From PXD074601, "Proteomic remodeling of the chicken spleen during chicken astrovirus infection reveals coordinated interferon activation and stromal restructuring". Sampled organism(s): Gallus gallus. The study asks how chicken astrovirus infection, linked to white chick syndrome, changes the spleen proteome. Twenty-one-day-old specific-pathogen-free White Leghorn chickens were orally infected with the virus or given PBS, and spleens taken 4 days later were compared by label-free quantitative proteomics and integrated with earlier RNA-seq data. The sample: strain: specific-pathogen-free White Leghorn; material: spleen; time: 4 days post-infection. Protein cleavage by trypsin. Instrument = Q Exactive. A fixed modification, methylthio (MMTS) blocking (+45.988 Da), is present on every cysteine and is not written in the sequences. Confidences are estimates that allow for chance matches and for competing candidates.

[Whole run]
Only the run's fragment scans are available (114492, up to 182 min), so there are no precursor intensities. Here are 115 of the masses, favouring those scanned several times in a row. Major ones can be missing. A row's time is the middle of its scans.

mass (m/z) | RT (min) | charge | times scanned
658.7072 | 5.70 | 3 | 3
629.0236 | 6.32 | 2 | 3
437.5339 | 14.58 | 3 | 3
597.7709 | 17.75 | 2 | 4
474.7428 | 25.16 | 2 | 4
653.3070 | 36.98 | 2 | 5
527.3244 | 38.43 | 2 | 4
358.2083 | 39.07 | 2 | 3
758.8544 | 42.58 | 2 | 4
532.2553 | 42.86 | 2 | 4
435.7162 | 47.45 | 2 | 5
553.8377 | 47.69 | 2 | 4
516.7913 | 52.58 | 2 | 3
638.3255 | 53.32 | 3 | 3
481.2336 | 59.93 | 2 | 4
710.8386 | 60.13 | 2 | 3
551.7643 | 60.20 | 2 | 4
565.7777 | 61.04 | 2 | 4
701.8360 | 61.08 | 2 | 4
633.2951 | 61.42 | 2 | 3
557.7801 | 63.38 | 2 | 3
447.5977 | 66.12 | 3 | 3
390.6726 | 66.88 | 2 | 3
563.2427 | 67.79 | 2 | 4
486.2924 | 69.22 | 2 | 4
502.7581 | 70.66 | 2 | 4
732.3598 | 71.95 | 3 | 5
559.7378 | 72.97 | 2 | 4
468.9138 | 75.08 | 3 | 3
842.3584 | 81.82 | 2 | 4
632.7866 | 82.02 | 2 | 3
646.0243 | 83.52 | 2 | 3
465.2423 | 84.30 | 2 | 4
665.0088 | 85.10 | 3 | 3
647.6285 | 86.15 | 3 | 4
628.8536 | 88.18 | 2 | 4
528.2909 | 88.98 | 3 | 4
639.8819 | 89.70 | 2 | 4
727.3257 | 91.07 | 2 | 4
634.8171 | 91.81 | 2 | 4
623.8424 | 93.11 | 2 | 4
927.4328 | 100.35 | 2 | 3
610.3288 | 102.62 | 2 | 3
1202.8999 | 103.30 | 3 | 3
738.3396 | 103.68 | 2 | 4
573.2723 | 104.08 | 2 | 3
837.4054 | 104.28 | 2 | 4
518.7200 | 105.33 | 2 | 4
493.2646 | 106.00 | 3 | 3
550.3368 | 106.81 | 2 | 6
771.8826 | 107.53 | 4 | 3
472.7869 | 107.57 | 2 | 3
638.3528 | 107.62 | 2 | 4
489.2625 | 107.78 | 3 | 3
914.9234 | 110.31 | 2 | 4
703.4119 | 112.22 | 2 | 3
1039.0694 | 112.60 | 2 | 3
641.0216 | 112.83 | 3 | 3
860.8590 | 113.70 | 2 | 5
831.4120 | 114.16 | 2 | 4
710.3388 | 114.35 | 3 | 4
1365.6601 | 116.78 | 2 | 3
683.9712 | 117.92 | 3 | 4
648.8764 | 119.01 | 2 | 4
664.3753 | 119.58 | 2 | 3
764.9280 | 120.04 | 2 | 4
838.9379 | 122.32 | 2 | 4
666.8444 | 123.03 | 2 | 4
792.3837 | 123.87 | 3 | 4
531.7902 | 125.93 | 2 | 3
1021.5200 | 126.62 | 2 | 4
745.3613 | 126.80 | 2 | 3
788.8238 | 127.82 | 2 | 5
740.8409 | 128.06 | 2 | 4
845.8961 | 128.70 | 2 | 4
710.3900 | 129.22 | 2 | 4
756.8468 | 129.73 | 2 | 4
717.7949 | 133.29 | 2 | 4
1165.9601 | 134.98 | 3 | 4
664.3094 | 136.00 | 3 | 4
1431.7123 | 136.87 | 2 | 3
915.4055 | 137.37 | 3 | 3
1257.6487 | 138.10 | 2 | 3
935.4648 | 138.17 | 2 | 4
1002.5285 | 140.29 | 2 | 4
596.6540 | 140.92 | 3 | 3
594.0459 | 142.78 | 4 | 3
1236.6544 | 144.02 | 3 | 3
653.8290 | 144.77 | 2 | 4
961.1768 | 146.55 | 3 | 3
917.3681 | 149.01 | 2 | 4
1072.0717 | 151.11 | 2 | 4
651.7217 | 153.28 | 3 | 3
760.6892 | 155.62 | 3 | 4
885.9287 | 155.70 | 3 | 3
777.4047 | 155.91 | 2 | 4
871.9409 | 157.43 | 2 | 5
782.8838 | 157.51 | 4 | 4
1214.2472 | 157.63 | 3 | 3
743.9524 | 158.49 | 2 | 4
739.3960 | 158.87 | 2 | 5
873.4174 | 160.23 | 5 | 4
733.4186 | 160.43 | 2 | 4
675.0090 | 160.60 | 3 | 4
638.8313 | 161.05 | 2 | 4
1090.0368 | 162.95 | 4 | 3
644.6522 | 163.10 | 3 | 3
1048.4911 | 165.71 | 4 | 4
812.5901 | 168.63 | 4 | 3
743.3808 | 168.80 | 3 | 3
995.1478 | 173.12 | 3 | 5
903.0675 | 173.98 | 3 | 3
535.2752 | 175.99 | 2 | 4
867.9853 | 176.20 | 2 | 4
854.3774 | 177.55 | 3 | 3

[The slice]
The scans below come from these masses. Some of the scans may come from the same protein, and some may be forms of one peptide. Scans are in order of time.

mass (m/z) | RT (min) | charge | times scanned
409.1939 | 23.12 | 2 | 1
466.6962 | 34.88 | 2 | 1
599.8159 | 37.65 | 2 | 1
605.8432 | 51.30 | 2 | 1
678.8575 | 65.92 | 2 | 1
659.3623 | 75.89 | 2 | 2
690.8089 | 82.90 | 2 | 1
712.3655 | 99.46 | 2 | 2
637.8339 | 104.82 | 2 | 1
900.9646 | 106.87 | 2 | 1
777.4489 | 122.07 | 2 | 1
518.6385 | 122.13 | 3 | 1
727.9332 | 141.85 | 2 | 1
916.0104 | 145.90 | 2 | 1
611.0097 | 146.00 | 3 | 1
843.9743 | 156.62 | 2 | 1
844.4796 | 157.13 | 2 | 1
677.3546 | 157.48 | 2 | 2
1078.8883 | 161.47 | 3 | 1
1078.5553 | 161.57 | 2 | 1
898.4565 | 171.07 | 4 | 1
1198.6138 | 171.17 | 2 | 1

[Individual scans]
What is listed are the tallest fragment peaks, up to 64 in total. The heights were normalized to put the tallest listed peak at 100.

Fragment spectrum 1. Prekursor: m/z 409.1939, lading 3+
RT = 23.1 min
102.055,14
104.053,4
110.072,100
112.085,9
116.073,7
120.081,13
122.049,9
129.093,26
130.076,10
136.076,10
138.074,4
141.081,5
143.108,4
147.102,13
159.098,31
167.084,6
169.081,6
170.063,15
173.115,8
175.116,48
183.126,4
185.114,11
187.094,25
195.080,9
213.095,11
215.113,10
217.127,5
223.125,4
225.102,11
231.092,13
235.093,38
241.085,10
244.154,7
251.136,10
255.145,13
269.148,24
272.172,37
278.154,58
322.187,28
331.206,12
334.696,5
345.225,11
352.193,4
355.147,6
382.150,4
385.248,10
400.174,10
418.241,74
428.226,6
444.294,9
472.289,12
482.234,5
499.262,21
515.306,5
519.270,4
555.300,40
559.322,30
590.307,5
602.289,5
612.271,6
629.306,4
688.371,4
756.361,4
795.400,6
Hits: unassigned

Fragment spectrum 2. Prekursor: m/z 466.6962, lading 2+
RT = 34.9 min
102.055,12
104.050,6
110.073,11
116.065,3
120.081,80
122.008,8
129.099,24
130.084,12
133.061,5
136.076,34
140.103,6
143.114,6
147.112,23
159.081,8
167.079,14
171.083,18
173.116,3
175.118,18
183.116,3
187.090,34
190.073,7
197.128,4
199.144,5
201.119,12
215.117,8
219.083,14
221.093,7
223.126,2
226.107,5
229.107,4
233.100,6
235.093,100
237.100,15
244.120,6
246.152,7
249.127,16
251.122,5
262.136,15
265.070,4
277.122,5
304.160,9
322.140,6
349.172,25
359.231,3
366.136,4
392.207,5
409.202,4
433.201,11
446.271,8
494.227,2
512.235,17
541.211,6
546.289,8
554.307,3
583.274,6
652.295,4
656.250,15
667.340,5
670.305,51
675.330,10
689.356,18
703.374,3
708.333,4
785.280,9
Hits: {"CISAYSDK": 0.99}
Protein: Glutathione hydrolase (GGT5, A0A8V1AD56)
Identified fragments: 122.008 (a1) | 130.084 (y1-NH3) | 136.076 (Imm-Y) | 147.112 (y1) | 235.093 (a2) | 262.136 (y2) | 322.140 (SAY internal) | 349.172 (y3) | 494.227 (y4-H2O) | 512.235 (y4) | 583.274 (y5) | 652.295 (y6-H2O) | 670.305 (y6)

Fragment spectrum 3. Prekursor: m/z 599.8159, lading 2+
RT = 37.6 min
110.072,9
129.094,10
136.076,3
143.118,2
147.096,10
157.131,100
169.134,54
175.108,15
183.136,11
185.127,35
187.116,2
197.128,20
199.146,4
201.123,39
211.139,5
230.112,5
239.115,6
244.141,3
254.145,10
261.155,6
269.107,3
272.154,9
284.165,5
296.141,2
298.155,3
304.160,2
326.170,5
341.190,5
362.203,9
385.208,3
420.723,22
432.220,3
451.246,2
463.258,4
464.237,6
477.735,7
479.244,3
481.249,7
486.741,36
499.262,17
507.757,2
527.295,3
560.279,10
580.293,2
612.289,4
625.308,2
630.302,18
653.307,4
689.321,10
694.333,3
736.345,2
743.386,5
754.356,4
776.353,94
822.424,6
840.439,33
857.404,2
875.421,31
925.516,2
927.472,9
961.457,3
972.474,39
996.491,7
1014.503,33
Hits: {"AISSPIMHTNK": 0.99}
Protein: Glutathione hydrolase (GGT5, A0A8V1AD56)
Identified fragments: 110.072 (Imm-H) | 157.131 (a2) | 185.127 (b2) | 261.155 (y2) | 362.203 (y3) | 385.208 (ISSP internal) | 420.723 (y7++) | 464.237 (y8++) | 479.244 (PIMH internal) | 481.249 (y4-H2O) | 499.262 (y4) | 507.757 (y9++) | 580.293 (PIMHT internal) | 612.289 (y5-H2O) | 630.302 (y5) | 694.333 (PIMHTN internal) | 743.386 (y6) | 822.424 (y7-H2O) | 840.439 (y7) | 927.472 (y8) | 996.491 (y9-H2O) | 1014.503 (y9)

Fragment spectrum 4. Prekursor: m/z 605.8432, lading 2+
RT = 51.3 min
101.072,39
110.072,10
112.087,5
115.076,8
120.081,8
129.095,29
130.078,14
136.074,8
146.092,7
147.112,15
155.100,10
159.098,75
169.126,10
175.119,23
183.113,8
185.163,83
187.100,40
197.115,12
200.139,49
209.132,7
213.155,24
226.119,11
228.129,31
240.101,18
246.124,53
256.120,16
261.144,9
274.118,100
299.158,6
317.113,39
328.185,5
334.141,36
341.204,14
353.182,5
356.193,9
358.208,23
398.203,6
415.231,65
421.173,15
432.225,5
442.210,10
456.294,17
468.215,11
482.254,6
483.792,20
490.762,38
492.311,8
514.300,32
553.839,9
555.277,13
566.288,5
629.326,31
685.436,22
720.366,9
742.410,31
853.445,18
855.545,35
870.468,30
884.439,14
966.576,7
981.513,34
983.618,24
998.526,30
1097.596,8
Hits: {"IVQQLDVGPNK": 0.99}
Protein: Collagen alpha-3(VI) chain (COL6A3, P15989)
Identified fragments: 101.072 (Imm-Q) | 147.112 (y1) | 185.163 (a2) | 328.185 (LDV internal) | 356.193 (VQQ internal) | 358.208 (y3) | 398.203 (y4-NH3) | 415.231 (y4) | 490.762 (y9-H2O++) | 514.300 (y5) | 629.326 (y6) | 742.410 (y7) | 853.445 (y8-NH3) | 870.468 (y8) | 998.526 (y9) | 1097.596 (y10)

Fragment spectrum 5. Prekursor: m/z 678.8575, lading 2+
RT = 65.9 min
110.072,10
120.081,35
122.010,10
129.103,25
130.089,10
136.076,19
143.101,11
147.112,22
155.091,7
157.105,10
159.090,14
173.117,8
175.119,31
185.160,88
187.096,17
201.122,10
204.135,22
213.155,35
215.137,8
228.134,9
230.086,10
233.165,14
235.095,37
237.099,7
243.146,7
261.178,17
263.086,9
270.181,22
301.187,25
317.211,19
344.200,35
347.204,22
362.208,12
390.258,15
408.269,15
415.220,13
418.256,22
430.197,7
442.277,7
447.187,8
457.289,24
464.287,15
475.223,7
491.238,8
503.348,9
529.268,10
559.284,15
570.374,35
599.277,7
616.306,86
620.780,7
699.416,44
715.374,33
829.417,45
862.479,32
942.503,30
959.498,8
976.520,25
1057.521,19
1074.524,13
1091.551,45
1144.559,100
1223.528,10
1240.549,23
Hits: {"VISDLNVGPDATR": 0.99}
Protein: Collagen alpha-3(VI) chain (COL6A3, P15989)
Identified fragments: 175.119 (y1) | 347.204 (y3) | 415.220 (b4) | 430.197 (SDLN internal) | 529.268 (y10++) | 559.284 (y5) | 599.277 (y6-NH3) | 616.306 (y6) | 715.374 (y7) | 829.417 (y8) | 942.503 (y9) | 1057.521 (y10) | 1144.559 (y11)
Probable co-eluting peptide: LCDNYEIRPGK [z=2] - 147.112 (y1) | 204.135 (y2) | 301.187 (y3) | 457.289 (y4) | 570.374 (y5) | 699.416 (y6) | 862.479 (y7) | 976.520 (y8) | 1091.551 (y9) | 1240.549 (y10)

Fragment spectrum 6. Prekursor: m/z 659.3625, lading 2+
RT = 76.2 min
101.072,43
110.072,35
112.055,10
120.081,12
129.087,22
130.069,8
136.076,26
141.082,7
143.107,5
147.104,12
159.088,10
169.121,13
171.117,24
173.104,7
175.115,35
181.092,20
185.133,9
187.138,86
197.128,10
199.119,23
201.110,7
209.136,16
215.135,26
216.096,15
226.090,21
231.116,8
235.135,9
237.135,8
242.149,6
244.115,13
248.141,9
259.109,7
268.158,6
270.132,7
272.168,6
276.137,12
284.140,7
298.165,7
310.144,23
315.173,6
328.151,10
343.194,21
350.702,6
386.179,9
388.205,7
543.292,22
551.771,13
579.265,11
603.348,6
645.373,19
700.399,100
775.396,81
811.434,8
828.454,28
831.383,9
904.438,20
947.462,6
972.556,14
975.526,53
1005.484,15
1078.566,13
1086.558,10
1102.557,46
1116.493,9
Hits: {"TIQFQPTVVER": 0.90}
Protein: Collagen alpha-3(VI) chain (COL6A3, P15989)
Identified fragments: 101.072 (Imm-Q) | 120.081 (Imm-F) | 197.128 (b2-H2O) | 343.194 (b3) | 350.702 (y6++) | 543.292 (y9-H2O++) | 603.348 (y5) | 700.399 (y6) | 811.434 (y7-NH3) | 828.454 (y7) | 975.526 (y8) | 1086.558 (y9-NH3)

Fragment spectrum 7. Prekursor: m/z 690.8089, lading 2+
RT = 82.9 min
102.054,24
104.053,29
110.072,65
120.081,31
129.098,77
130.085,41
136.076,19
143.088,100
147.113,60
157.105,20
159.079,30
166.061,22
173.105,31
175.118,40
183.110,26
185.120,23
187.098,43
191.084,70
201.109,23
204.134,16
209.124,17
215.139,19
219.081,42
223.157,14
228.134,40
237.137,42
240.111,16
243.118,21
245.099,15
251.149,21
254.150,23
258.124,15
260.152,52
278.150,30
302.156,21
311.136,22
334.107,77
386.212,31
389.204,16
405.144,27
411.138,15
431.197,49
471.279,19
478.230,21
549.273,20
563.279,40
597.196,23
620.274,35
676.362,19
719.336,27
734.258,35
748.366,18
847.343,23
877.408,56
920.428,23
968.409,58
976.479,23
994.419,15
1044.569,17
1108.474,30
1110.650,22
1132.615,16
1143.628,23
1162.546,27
Hits: {"SMDAVEQAAAEMK": 0.99}
Protein: Collagen alpha-3(VI) chain (COL6A3, P15989)
Identified fragments: 102.054 (Imm-E) | 104.053 (Imm-M) | 130.085 (y1-NH3) | 147.113 (y1) | 191.084 (a2) | 219.081 (b2) | 278.150 (y2) | 334.107 (b3) | 405.144 (b4) | 478.230 (y4) | 549.273 (y5) | 748.366 (y7) | 877.408 (y8) | 976.479 (y9) | 1162.546 (y11)

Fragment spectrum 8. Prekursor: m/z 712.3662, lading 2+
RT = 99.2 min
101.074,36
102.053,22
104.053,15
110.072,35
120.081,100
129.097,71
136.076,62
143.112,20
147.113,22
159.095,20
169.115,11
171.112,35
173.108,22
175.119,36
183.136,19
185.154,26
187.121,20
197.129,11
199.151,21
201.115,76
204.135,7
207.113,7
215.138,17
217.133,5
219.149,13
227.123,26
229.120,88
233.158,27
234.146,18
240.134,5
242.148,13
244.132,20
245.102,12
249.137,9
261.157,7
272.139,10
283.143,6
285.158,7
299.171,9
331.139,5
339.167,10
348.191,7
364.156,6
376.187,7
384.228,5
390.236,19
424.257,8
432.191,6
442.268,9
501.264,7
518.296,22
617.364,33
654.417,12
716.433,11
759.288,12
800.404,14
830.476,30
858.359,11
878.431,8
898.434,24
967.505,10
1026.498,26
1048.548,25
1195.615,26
Hits: {"VEFSMNVVQGVSK": 0.99}
Protein: Glutathione hydrolase (GGT5, A0A8V1AD56)
Identified fragments: 104.053 (Imm-M) | 120.081 (Imm-F) | 147.113 (y1) | 229.120 (b2) | 234.146 (y2) | 244.132 (GVS internal) | 285.158 (VQG internal) | 348.191 (a3) | 376.187 (b3) | 384.228 (VVQG internal) | 390.236 (y4) | 432.191 (SMNV internal) | 501.264 (y5-NH3) | 518.296 (y5) | 617.364 (y6) | 716.433 (y7) | 830.476 (y8) | 1048.548 (y10) | 1195.615 (y11)

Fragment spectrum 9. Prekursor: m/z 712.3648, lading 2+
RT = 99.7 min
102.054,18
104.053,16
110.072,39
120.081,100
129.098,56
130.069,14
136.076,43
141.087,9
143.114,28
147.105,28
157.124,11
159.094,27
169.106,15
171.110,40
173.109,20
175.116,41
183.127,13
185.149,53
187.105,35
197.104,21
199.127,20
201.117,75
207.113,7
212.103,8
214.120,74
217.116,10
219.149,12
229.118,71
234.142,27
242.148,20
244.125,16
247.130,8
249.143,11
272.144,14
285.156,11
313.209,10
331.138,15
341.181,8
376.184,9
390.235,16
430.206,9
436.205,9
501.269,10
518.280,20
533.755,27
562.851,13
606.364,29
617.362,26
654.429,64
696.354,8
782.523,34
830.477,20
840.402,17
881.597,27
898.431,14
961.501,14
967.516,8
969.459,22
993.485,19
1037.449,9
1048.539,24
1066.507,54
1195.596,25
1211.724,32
The same precursor as scan 8. Shared peaks include that scan's b2, b3, y2, y4, y6, y8, y10 and y11.
Hits: {"VEFSMNVVQGVSK": 0.99}
Protein: Glutathione hydrolase (GGT5, A0A8V1AD56)
Identified fragments: 102.054 (Imm-E) | 104.053 (Imm-M) | 120.081 (Imm-F) | 217.116 (y2-NH3) | 229.118 (b2) | 234.142 (y2) | 285.156 (VQG internal) | 376.184 (b3) | 390.235 (y4) | 501.269 (y5-NH3) | 518.280 (y5) | 617.362 (y6) | 830.477 (y8) | 961.501 (y9) | 1048.539 (y10) | 1195.596 (y11)

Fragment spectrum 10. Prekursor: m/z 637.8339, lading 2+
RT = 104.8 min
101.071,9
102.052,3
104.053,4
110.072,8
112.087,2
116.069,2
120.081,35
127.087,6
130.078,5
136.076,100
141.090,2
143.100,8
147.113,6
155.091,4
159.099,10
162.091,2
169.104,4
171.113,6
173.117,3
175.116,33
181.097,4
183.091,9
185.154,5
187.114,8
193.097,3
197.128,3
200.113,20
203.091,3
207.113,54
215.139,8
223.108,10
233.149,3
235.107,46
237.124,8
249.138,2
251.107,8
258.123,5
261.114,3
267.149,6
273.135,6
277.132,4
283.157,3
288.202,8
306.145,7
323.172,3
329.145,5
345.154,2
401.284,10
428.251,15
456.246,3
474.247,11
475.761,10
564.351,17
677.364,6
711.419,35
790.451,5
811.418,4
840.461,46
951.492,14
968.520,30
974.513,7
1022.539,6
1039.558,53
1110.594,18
Hits: {"YAAQEFYLIR with an M+1 precursor": 0.99}
Protein: Collagen alpha-3(VI) chain (COL6A3, P15989)
Identified fragments: 101.071 (Imm-Q) | 112.087 (Imm-R-NH3) | 120.081 (Imm-F) | 136.076 (Imm-Y) | 207.113 (a2) | 235.107 (b2) | 288.202 (y2) | 306.145 (b3) | 329.145 (AQE internal) | 401.284 (y3) | 475.761 (y7-H2O++) | 564.351 (y4) | 711.419 (y5) | 840.461 (y6) | 951.492 (y7-NH3) | 968.520 (y7) | 1022.539 (y8-NH3) | 1039.558 (y8) | 1110.594 (y9)

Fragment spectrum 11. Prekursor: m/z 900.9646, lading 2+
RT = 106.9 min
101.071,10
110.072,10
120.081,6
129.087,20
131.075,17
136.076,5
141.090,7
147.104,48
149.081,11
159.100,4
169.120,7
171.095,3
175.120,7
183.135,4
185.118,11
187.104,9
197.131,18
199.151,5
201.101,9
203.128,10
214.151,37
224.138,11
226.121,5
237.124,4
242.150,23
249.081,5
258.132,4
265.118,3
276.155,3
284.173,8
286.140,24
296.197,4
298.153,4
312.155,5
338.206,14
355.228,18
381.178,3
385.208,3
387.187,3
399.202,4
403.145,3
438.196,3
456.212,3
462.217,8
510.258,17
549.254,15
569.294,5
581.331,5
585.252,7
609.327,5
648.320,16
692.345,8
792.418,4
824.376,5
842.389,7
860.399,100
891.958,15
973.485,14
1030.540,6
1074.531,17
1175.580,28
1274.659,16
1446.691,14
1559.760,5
Hits: {"QLLGDVTTIPDVSGEEK": 0.99}
Protein: Collagen alpha-3(VI) chain (COL6A3, P15989)
Identified fragments: 101.071 (a1) | 214.151 (a2) | 224.138 (b2-H2O) | 242.150 (b2) | 276.155 (y2) | 286.140 (LGD internal) | 312.155 (PDV internal) | 338.206 (b3-NH3) | 355.228 (b3) | 385.208 (LGDV internal) | 387.187 (y3-H2O) | 403.145 (SGEE internal) | 456.212 (PDVSG internal) | 462.217 (y4) | 510.258 (b5-NH3) | 549.254 (y5) | 585.252 (PDVSGE internal) | 609.327 (b6-NH3) | 648.320 (y6) | 842.389 (y8-H2O) | 860.399 (y8) | 891.958 (prec-H2O++) | 973.485 (y9) | 1074.531 (y10) | 1175.580 (y11) | 1274.659 (y12) | 1446.691 (y14) | 1559.760 (y15)

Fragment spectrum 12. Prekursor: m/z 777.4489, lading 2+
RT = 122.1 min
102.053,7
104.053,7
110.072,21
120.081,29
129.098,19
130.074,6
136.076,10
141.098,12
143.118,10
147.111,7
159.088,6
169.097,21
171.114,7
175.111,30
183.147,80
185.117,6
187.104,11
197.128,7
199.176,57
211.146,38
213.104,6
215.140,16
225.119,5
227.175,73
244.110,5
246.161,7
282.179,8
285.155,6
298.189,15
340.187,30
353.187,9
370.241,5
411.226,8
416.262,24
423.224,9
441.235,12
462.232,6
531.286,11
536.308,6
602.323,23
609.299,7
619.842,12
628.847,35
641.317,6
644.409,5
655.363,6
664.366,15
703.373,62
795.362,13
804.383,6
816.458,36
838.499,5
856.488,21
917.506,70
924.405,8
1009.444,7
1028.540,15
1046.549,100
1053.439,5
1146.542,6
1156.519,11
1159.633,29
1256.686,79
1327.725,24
Hits: {"LLAPIETLTADQIR": 0.99}
Protein: Collagen alpha-3(VI) chain (COL6A3, P15989)
Identified fragments: 169.097 (AP internal) | 197.128 (TL-H2O internal) | 211.146 (PI internal) | 215.140 (TL internal) | 227.175 (b2) | 282.179 (LAP internal) | 340.187 (PIE internal) | 411.226 (APIE internal) | 416.262 (y3) | 441.235 (PIET internal) | 531.286 (y4) | 602.323 (y5) | 619.842 (y11-H2O++) | 628.847 (y11++) | 655.363 (y12-H2O++) | 664.366 (y12++) | 703.373 (y6) | 816.458 (y7) | 917.506 (y8) | 1028.540 (y9-H2O) | 1046.549 (y9) | 1159.633 (y10) | 1256.686 (y11) | 1327.725 (y12)

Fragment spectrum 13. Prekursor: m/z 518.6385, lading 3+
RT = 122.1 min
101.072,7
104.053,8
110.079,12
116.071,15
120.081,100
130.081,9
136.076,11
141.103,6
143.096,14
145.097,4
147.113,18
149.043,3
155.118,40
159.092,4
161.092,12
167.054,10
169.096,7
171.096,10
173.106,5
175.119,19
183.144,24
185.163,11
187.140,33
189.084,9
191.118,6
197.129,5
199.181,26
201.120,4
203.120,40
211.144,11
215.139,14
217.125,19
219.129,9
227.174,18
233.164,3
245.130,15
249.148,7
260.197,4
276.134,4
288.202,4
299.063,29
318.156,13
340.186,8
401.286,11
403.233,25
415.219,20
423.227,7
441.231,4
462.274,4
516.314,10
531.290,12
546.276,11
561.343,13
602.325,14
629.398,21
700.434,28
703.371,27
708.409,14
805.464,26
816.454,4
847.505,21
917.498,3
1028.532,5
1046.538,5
The same neutral mass as scan 12, in a different charge state and at about the same time. The peaks in common include that scan's b2, y4, y5, y6, y7, y8 and y9.
Hits: {"LLAPIETLTADQIR": 0.90}
Protein: Collagen alpha-3(VI) chain (COL6A3, P15989)
Identified fragments: 101.072 (Imm-Q) | 175.119 (y1) | 199.181 (a2) | 227.174 (b2) | 288.202 (y2) | 531.290 (y4) | 602.325 (y5) | 703.371 (y6) | 816.454 (y7) | 917.498 (y8) | 1028.532 (y9-H2O) | 1046.538 (y9)

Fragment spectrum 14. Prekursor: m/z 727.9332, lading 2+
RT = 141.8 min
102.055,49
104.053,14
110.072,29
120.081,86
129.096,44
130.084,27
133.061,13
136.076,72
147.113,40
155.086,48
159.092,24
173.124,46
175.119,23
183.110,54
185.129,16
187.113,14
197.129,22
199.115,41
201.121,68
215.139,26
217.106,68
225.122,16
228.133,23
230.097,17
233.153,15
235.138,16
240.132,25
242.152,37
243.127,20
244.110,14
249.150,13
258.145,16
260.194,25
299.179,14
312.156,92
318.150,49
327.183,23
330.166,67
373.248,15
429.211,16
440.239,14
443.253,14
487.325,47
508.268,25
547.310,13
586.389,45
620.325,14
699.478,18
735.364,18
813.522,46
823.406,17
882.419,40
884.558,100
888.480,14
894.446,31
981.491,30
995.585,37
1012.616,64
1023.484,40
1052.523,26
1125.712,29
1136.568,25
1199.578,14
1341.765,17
Hits: {"ISELQANIVNLLK": 0.99}
Protein: Collagen alpha-3(VI) chain (COL6A3, P15989)
Identified fragments: 102.055 (Imm-E) | 130.084 (y1-NH3) | 147.113 (y1) | 183.110 (b2-H2O) | 201.121 (b2) | 260.194 (y2) | 312.156 (b3-H2O) | 330.166 (b3) | 443.253 (b4) | 487.325 (y4) | 586.389 (y5) | 699.478 (y6) | 813.522 (y7) | 884.558 (y8) | 995.585 (y9-NH3) | 1012.616 (y9) | 1125.712 (y10) | 1341.765 (y12)

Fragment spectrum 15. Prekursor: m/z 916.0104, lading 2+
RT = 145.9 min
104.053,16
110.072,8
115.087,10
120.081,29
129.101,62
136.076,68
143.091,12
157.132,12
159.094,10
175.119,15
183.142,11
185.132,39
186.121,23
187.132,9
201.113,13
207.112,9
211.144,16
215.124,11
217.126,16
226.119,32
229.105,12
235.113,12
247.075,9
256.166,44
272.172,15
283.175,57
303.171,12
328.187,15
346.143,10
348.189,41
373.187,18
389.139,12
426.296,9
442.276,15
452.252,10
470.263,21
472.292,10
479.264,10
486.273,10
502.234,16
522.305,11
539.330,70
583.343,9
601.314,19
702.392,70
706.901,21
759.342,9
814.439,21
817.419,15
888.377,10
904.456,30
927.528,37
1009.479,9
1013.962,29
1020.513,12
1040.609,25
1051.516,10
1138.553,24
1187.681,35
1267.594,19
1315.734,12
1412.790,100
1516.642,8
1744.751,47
Hits: {"IAYAPQFILNVESLPR": 0.99}
Protein: Collagen alpha-3(VI) chain (COL6A3, P15989)
Identified fragments: 120.081 (Imm-F) | 136.076 (Imm-Y) | 157.132 (a2) | 175.119 (y1) | 185.132 (b2) | 272.172 (y2) | 348.189 (b3) | 373.187 (PQF internal) | 472.292 (y4) | 486.273 (PQFI internal) | 706.901 (y12++) | 814.439 (y7) | 927.528 (y8) | 1040.609 (y9) | 1187.681 (y10) | 1315.734 (y11) | 1412.790 (y12)

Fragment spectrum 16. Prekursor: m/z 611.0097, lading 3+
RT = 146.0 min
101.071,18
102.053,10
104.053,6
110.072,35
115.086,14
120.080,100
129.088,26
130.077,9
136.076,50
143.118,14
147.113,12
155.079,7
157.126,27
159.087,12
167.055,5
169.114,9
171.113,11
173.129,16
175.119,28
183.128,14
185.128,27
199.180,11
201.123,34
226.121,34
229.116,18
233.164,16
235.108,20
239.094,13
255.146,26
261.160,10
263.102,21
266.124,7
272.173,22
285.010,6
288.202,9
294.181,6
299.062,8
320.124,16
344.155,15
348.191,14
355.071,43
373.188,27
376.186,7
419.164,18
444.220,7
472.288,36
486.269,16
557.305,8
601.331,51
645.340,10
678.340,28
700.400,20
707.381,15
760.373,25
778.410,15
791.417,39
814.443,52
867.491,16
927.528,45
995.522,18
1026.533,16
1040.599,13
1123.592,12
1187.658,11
The same neutral mass as scan 15, in a different charge state and at about the same time. The peaks in common include scan 15's b2, b3, y1, y2, y4, y7, y8 and y9.
Hits: {"IAYAPQFILNVESLPR": 0.99}
Protein: Collagen alpha-3(VI) chain (COL6A3, P15989)
Identified fragments: 101.071 (Imm-Q) | 120.080 (Imm-F) | 136.076 (Imm-Y) | 173.129 (SL-CO internal) | 175.119 (y1) | 185.128 (b2) | 201.123 (SL internal) | 226.121 (PQ internal) | 233.164 (FI-CO internal) | 235.108 (AY internal) | 255.146 (y2-NH3) | 261.160 (FI internal) | 272.173 (y2) | 348.191 (b3) | 373.188 (PQF internal) | 472.288 (y4) | 486.269 (PQFI internal) | 601.331 (y5) | 700.400 (y6) | 791.417 (b7) | 814.443 (y7) | 927.528 (y8) | 1040.599 (y9)

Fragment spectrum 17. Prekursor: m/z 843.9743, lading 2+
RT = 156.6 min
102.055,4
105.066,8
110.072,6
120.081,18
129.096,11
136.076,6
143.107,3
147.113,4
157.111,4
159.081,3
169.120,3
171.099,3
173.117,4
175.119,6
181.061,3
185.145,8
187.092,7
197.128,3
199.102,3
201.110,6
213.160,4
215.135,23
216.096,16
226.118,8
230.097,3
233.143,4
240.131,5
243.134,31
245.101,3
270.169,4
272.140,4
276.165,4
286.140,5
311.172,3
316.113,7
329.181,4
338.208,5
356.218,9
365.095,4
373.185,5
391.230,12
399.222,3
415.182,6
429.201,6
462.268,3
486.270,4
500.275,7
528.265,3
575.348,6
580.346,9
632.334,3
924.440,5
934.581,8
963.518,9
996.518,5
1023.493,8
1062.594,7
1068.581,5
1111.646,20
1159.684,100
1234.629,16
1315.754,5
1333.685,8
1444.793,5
Hits: {"IEEGVPQFLVILSSR": 0.99}
Protein: Collagen alpha-3(VI) chain (COL6A3, P15989)
Identified fragments: 102.055 (Imm-E) | 120.081 (Imm-F) | 175.119 (y1) | 197.128 (VP internal) | 213.160 (LV internal) | 215.135 (a2) | 226.118 (PQ internal) | 243.134 (b2) | 286.140 (EGV internal) | 316.113 (EEG internal) | 373.185 (PQF internal) | 415.182 (EEGV internal) | 429.201 (b4) | 462.268 (y4) | 486.270 (PQFL internal) | 500.275 (a5) | 528.265 (b5) | 575.348 (y5) | 580.346 (y10++) | 934.581 (y8) | 996.518 (b9-NH3) | 1159.684 (y10) | 1315.754 (y12) | 1444.793 (y13)

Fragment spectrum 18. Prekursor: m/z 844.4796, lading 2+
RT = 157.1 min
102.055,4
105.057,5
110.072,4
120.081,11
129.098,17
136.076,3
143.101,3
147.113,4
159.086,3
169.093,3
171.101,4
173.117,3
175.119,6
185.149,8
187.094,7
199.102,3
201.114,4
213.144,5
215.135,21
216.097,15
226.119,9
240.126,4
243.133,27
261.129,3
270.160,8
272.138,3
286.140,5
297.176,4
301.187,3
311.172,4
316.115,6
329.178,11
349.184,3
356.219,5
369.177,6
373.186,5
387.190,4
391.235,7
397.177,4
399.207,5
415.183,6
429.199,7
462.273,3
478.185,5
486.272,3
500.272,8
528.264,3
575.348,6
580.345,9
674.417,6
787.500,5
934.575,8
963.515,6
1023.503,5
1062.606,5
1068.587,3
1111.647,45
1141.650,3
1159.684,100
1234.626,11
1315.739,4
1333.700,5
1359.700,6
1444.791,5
Hits: {"IEEGVPQFLVILSSR with an M+1 precursor": 0.99}
Protein: Collagen alpha-3(VI) chain (COL6A3, P15989)
Identified fragments: 102.055 (Imm-E) | 120.081 (Imm-F) | 175.119 (y1) | 215.135 (a2) | 226.119 (PQ internal) | 243.133 (b2) | 286.140 (EGV internal) | 316.115 (EEG internal) | 349.184 (y3) | 373.186 (PQF internal) | 415.183 (EEGV internal) | 429.199 (b4) | 462.273 (y4) | 486.272 (PQFL internal) | 500.272 (a5) | 528.264 (b5) | 575.348 (y5) | 580.345 (y10++) | 674.417 (y6) | 787.500 (y7) | 934.575 (y8) | 1159.684 (y10) | 1444.791 (y13)

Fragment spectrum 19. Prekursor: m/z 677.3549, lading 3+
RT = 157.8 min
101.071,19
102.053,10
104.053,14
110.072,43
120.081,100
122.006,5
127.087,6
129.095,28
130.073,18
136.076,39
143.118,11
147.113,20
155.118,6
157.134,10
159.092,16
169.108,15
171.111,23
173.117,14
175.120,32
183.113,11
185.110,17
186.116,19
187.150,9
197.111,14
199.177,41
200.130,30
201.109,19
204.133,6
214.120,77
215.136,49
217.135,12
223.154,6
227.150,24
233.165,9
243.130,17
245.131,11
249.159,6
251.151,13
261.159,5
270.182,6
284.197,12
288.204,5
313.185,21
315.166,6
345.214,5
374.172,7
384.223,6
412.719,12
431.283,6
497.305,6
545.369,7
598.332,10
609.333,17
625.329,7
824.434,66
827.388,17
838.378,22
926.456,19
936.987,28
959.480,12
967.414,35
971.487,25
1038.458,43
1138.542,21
Hits: {"IGVVQFSNNVFPEFYLR with an M+1 precursor": 0.90}
Protein: Collagen alpha-3(VI) chain (COL6A3, P15989)
Identified fragments: 101.071 (Imm-Q) | 102.053 (Imm-E) | 120.081 (Imm-F) | 136.076 (Imm-Y) | 143.118 (a2) | 171.111 (b2) | 175.120 (y1) | 270.182 (b3) | 288.204 (y2) | 374.172 (FPE internal) | 384.223 (GVVQ internal) | 412.719 (y6++) | 497.305 (b5) | 598.332 (y4) | 824.434 (y6) | 959.480 (b9) | 971.487 (y7)

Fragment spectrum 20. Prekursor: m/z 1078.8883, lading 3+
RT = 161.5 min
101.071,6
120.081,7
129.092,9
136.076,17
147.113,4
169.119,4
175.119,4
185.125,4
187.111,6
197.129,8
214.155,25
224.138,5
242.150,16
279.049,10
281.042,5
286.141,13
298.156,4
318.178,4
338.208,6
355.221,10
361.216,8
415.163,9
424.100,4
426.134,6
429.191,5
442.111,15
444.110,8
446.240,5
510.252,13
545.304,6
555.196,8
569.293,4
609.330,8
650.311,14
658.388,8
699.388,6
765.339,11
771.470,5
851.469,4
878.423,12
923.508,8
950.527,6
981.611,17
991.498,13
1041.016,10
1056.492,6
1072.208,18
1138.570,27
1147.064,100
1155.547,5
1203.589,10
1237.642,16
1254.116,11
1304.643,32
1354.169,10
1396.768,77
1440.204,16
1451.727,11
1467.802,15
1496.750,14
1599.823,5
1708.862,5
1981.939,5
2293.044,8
Hits: {"QLLGDVTTIPDVSGEEKDVVFLIDSSDSVR with an M+1 precursor": 0.99}
Protein: Collagen alpha-3(VI) chain (COL6A3, P15989)
Identified fragments: 101.071 (a1) | 120.081 (Imm-F) | 175.119 (y1) | 214.155 (a2) | 224.138 (b2-H2O) | 242.150 (b2) | 338.208 (b3-NH3) | 361.216 (y3) | 510.252 (b5-NH3) | 609.330 (b6-NH3) | 650.311 (y6) | 765.339 (y7) | 878.423 (y8) | 923.508 (b9-H2O) | 991.498 (y9) | 1041.016 (y19++) | 1138.570 (y10) | 1147.064 (y21++) | 1203.589 (y22++) | 1237.642 (y11) | 1254.116 (y23++) | 1304.643 (y24++) | 1354.169 (y25++) | 1440.204 (y27++) | 1451.727 (y13) | 1496.750 (y28++) | 1708.862 (y15) | 1981.939 (y18)

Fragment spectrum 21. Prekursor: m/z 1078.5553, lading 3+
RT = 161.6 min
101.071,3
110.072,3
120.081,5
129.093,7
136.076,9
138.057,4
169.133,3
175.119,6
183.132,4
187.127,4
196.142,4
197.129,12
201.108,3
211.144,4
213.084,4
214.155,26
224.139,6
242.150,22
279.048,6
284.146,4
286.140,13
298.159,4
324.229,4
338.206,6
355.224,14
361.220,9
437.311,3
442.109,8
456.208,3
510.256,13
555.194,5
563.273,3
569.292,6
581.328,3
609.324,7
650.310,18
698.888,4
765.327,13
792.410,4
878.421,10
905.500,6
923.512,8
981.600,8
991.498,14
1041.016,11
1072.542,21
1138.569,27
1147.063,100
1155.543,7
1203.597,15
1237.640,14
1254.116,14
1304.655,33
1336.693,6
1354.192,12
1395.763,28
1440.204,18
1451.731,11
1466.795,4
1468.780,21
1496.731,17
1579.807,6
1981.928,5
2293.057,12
Hits: {"QLLGDVTTIPDVSGEEKDVVFLIDSSDSVR": 0.99}
Protein: Collagen alpha-3(VI) chain (COL6A3, P15989)
Identified fragments: 101.071 (a1) | 120.081 (Imm-F) | 175.119 (y1) | 211.144 (IP internal) | 213.084 (PD internal) | 214.155 (a2) | 224.139 (b2-H2O) | 242.150 (b2) | 286.140 (LGD internal) | 338.206 (b3-NH3) | 361.220 (y3) | 456.208 (PDVSG internal) | 510.256 (b5-NH3) | 563.273 (y5) | 609.324 (b6-NH3) | 650.310 (y6) | 765.327 (y7) | 878.421 (y8) | 923.512 (b9-H2O) | 991.498 (y9) | 1041.016 (y19++) | 1072.542 (prec-H2O+++) | 1138.569 (y10) | 1147.063 (y21++) | 1203.597 (y22++) | 1237.640 (y11) | 1254.116 (y23++) | 1304.655 (y24++) | 1336.693 (y12) | 1354.192 (y25++) | 1440.204 (y27++) | 1451.731 (y13) | 1496.731 (y28++) | 1579.807 (y14)

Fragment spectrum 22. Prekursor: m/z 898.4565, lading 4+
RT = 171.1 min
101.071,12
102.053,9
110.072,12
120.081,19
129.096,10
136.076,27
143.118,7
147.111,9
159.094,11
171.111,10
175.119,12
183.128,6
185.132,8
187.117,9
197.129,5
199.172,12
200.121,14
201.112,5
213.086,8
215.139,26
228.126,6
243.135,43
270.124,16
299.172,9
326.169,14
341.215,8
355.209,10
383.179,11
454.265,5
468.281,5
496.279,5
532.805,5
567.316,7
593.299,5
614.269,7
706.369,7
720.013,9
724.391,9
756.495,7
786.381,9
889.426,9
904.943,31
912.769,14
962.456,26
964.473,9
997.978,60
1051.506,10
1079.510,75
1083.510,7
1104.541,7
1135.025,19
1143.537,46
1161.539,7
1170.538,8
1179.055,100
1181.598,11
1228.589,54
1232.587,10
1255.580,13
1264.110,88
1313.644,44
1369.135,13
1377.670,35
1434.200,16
Hits: {"LEVGPDLIQVAVAQYADTVRPEFYFNTHQNR": 0.99}
Protein: Collagen alpha-3(VI) chain (COL6A3, P15989)
Identified fragments: 101.071 (Imm-Q) | 110.072 (Imm-H) | 120.081 (Imm-F) | 136.076 (Imm-Y) | 175.119 (y1) | 213.086 (PD internal) | 215.139 (a2) | 243.135 (b2) | 299.172 (QVA internal) | 326.169 (PDL internal) | 468.281 (a5) | 496.279 (b5) | 567.316 (PDLIQ internal) | 593.299 (b6-H2O) | 706.369 (b7-H2O) | 720.013 (y17+++) | 724.391 (b7) | 786.381 (y19+++) | 904.943 (y14++) | 962.456 (y15++) | 997.978 (y16++) | 1079.510 (y8) | 1135.025 (y18-NH3++) | 1143.537 (y18++) | 1170.538 (y19-NH3++) | 1179.055 (y19++) | 1228.589 (y20++) | 1255.580 (y21-NH3++) | 1264.110 (y21++) | 1313.644 (y22++) | 1377.670 (y23++) | 1434.200 (y24++)

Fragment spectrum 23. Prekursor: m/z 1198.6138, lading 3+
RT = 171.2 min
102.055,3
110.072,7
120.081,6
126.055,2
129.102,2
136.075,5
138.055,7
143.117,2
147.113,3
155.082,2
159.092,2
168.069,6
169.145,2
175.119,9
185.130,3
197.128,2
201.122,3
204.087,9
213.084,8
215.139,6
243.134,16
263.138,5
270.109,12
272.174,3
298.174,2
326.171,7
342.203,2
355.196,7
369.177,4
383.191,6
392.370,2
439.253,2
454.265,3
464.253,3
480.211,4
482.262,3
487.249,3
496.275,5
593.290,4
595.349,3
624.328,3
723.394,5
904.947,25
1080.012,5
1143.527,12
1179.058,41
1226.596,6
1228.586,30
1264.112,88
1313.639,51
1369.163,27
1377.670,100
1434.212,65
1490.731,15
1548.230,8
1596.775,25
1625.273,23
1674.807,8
Hits: {"LEVGPDLIQVAVAQYADTVRPEFYFNTHQNR with an M+3 precursor": 0.90}
Protein: Collagen alpha-3(VI) chain (COL6A3, P15989)
Identified fragments: 102.055 (Imm-E) | 110.072 (Imm-H) | 120.081 (Imm-F) | 136.075 (Imm-Y) | 155.082 (GP internal) | 175.119 (y1) | 201.122 (TV internal) | 215.139 (a2) | 243.134 (b2) | 270.109 (GPD internal) | 326.171 (PDL internal) | 342.203 (b3) | 369.177 (VGPD internal) | 383.191 (EVGP internal) | 439.253 (PDLI internal) | 496.275 (b5) | 593.290 (b6-H2O) | 904.947 (y14++) | 1143.527 (y18++) | 1179.058 (y19++) | 1228.586 (y20++) | 1264.112 (y21++) | 1313.639 (y22++) | 1369.163 (y23-NH3++) | 1377.670 (y23++) | 1434.212 (y24++) | 1490.731 (y25++) | 1596.775 (y27++)

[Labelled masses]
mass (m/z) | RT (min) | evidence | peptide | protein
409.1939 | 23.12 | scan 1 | not assigned | -
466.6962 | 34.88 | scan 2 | CISAYSDK | GGT5
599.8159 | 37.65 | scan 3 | AISSPIMHTNK | GGT5
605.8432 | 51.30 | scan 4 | IVQQLDVGPNK | COL6A3
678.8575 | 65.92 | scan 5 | VISDLNVGPDATR | COL6A3
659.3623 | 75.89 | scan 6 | TIQFQPTVVER | COL6A3
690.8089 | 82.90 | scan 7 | SMDAVEQAAAEMK | COL6A3
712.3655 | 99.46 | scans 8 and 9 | VEFSMNVVQGVSK | GGT5
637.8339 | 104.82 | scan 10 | YAAQEFYLIR with an M+1 precursor | COL6A3
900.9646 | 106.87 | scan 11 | QLLGDVTTIPDVSGEEK | COL6A3
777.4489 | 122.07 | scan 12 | LLAPIETLTADQIR | COL6A3
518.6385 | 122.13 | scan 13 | LLAPIETLTADQIR | COL6A3
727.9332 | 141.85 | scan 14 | ISELQANIVNLLK | COL6A3
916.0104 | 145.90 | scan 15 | IAYAPQFILNVESLPR | COL6A3
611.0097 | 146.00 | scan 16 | IAYAPQFILNVESLPR | COL6A3
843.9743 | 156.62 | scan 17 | IEEGVPQFLVILSSR | COL6A3
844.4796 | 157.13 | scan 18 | IEEGVPQFLVILSSR with an M+1 precursor | COL6A3
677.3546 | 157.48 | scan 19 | IGVVQFSNNVFPEFYLR with an M+1 precursor | COL6A3
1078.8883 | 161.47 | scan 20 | QLLGDVTTIPDVSGEEKDVVFLIDSSDSVR with an M+1 precursor | COL6A3
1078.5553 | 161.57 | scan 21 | QLLGDVTTIPDVSGEEKDVVFLIDSSDSVR | COL6A3
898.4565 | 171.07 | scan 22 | LEVGPDLIQVAVAQYADTVRPEFYFNTHQNR | COL6A3
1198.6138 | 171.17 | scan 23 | LEVGPDLIQVAVAQYADTVRPEFYFNTHQNR with an M+3 precursor | COL6A3

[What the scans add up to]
- Scans 2, 3, 8 and 9: 3 peptides of Glutathione hydrolase (GGT5, A0A8V1AD56). These scans cover residues 605-615, 642-654 and 658-665 of its 674 residues.
- Scans 4, 5, 6, 7, 10, 11, 12, 13, 14, 15, 16, 17, 18, 19, 20, 21, 22 and 23: 13 peptides of Collagen alpha-3(VI) chain (COL6A3, P15989). These scans cover residues 474-504, 560-572, 867-879, 991-1030, 1249-1258, 1338-1352, 1410-1453, 1467-1477 and 1480-1496 of its 3137 residues.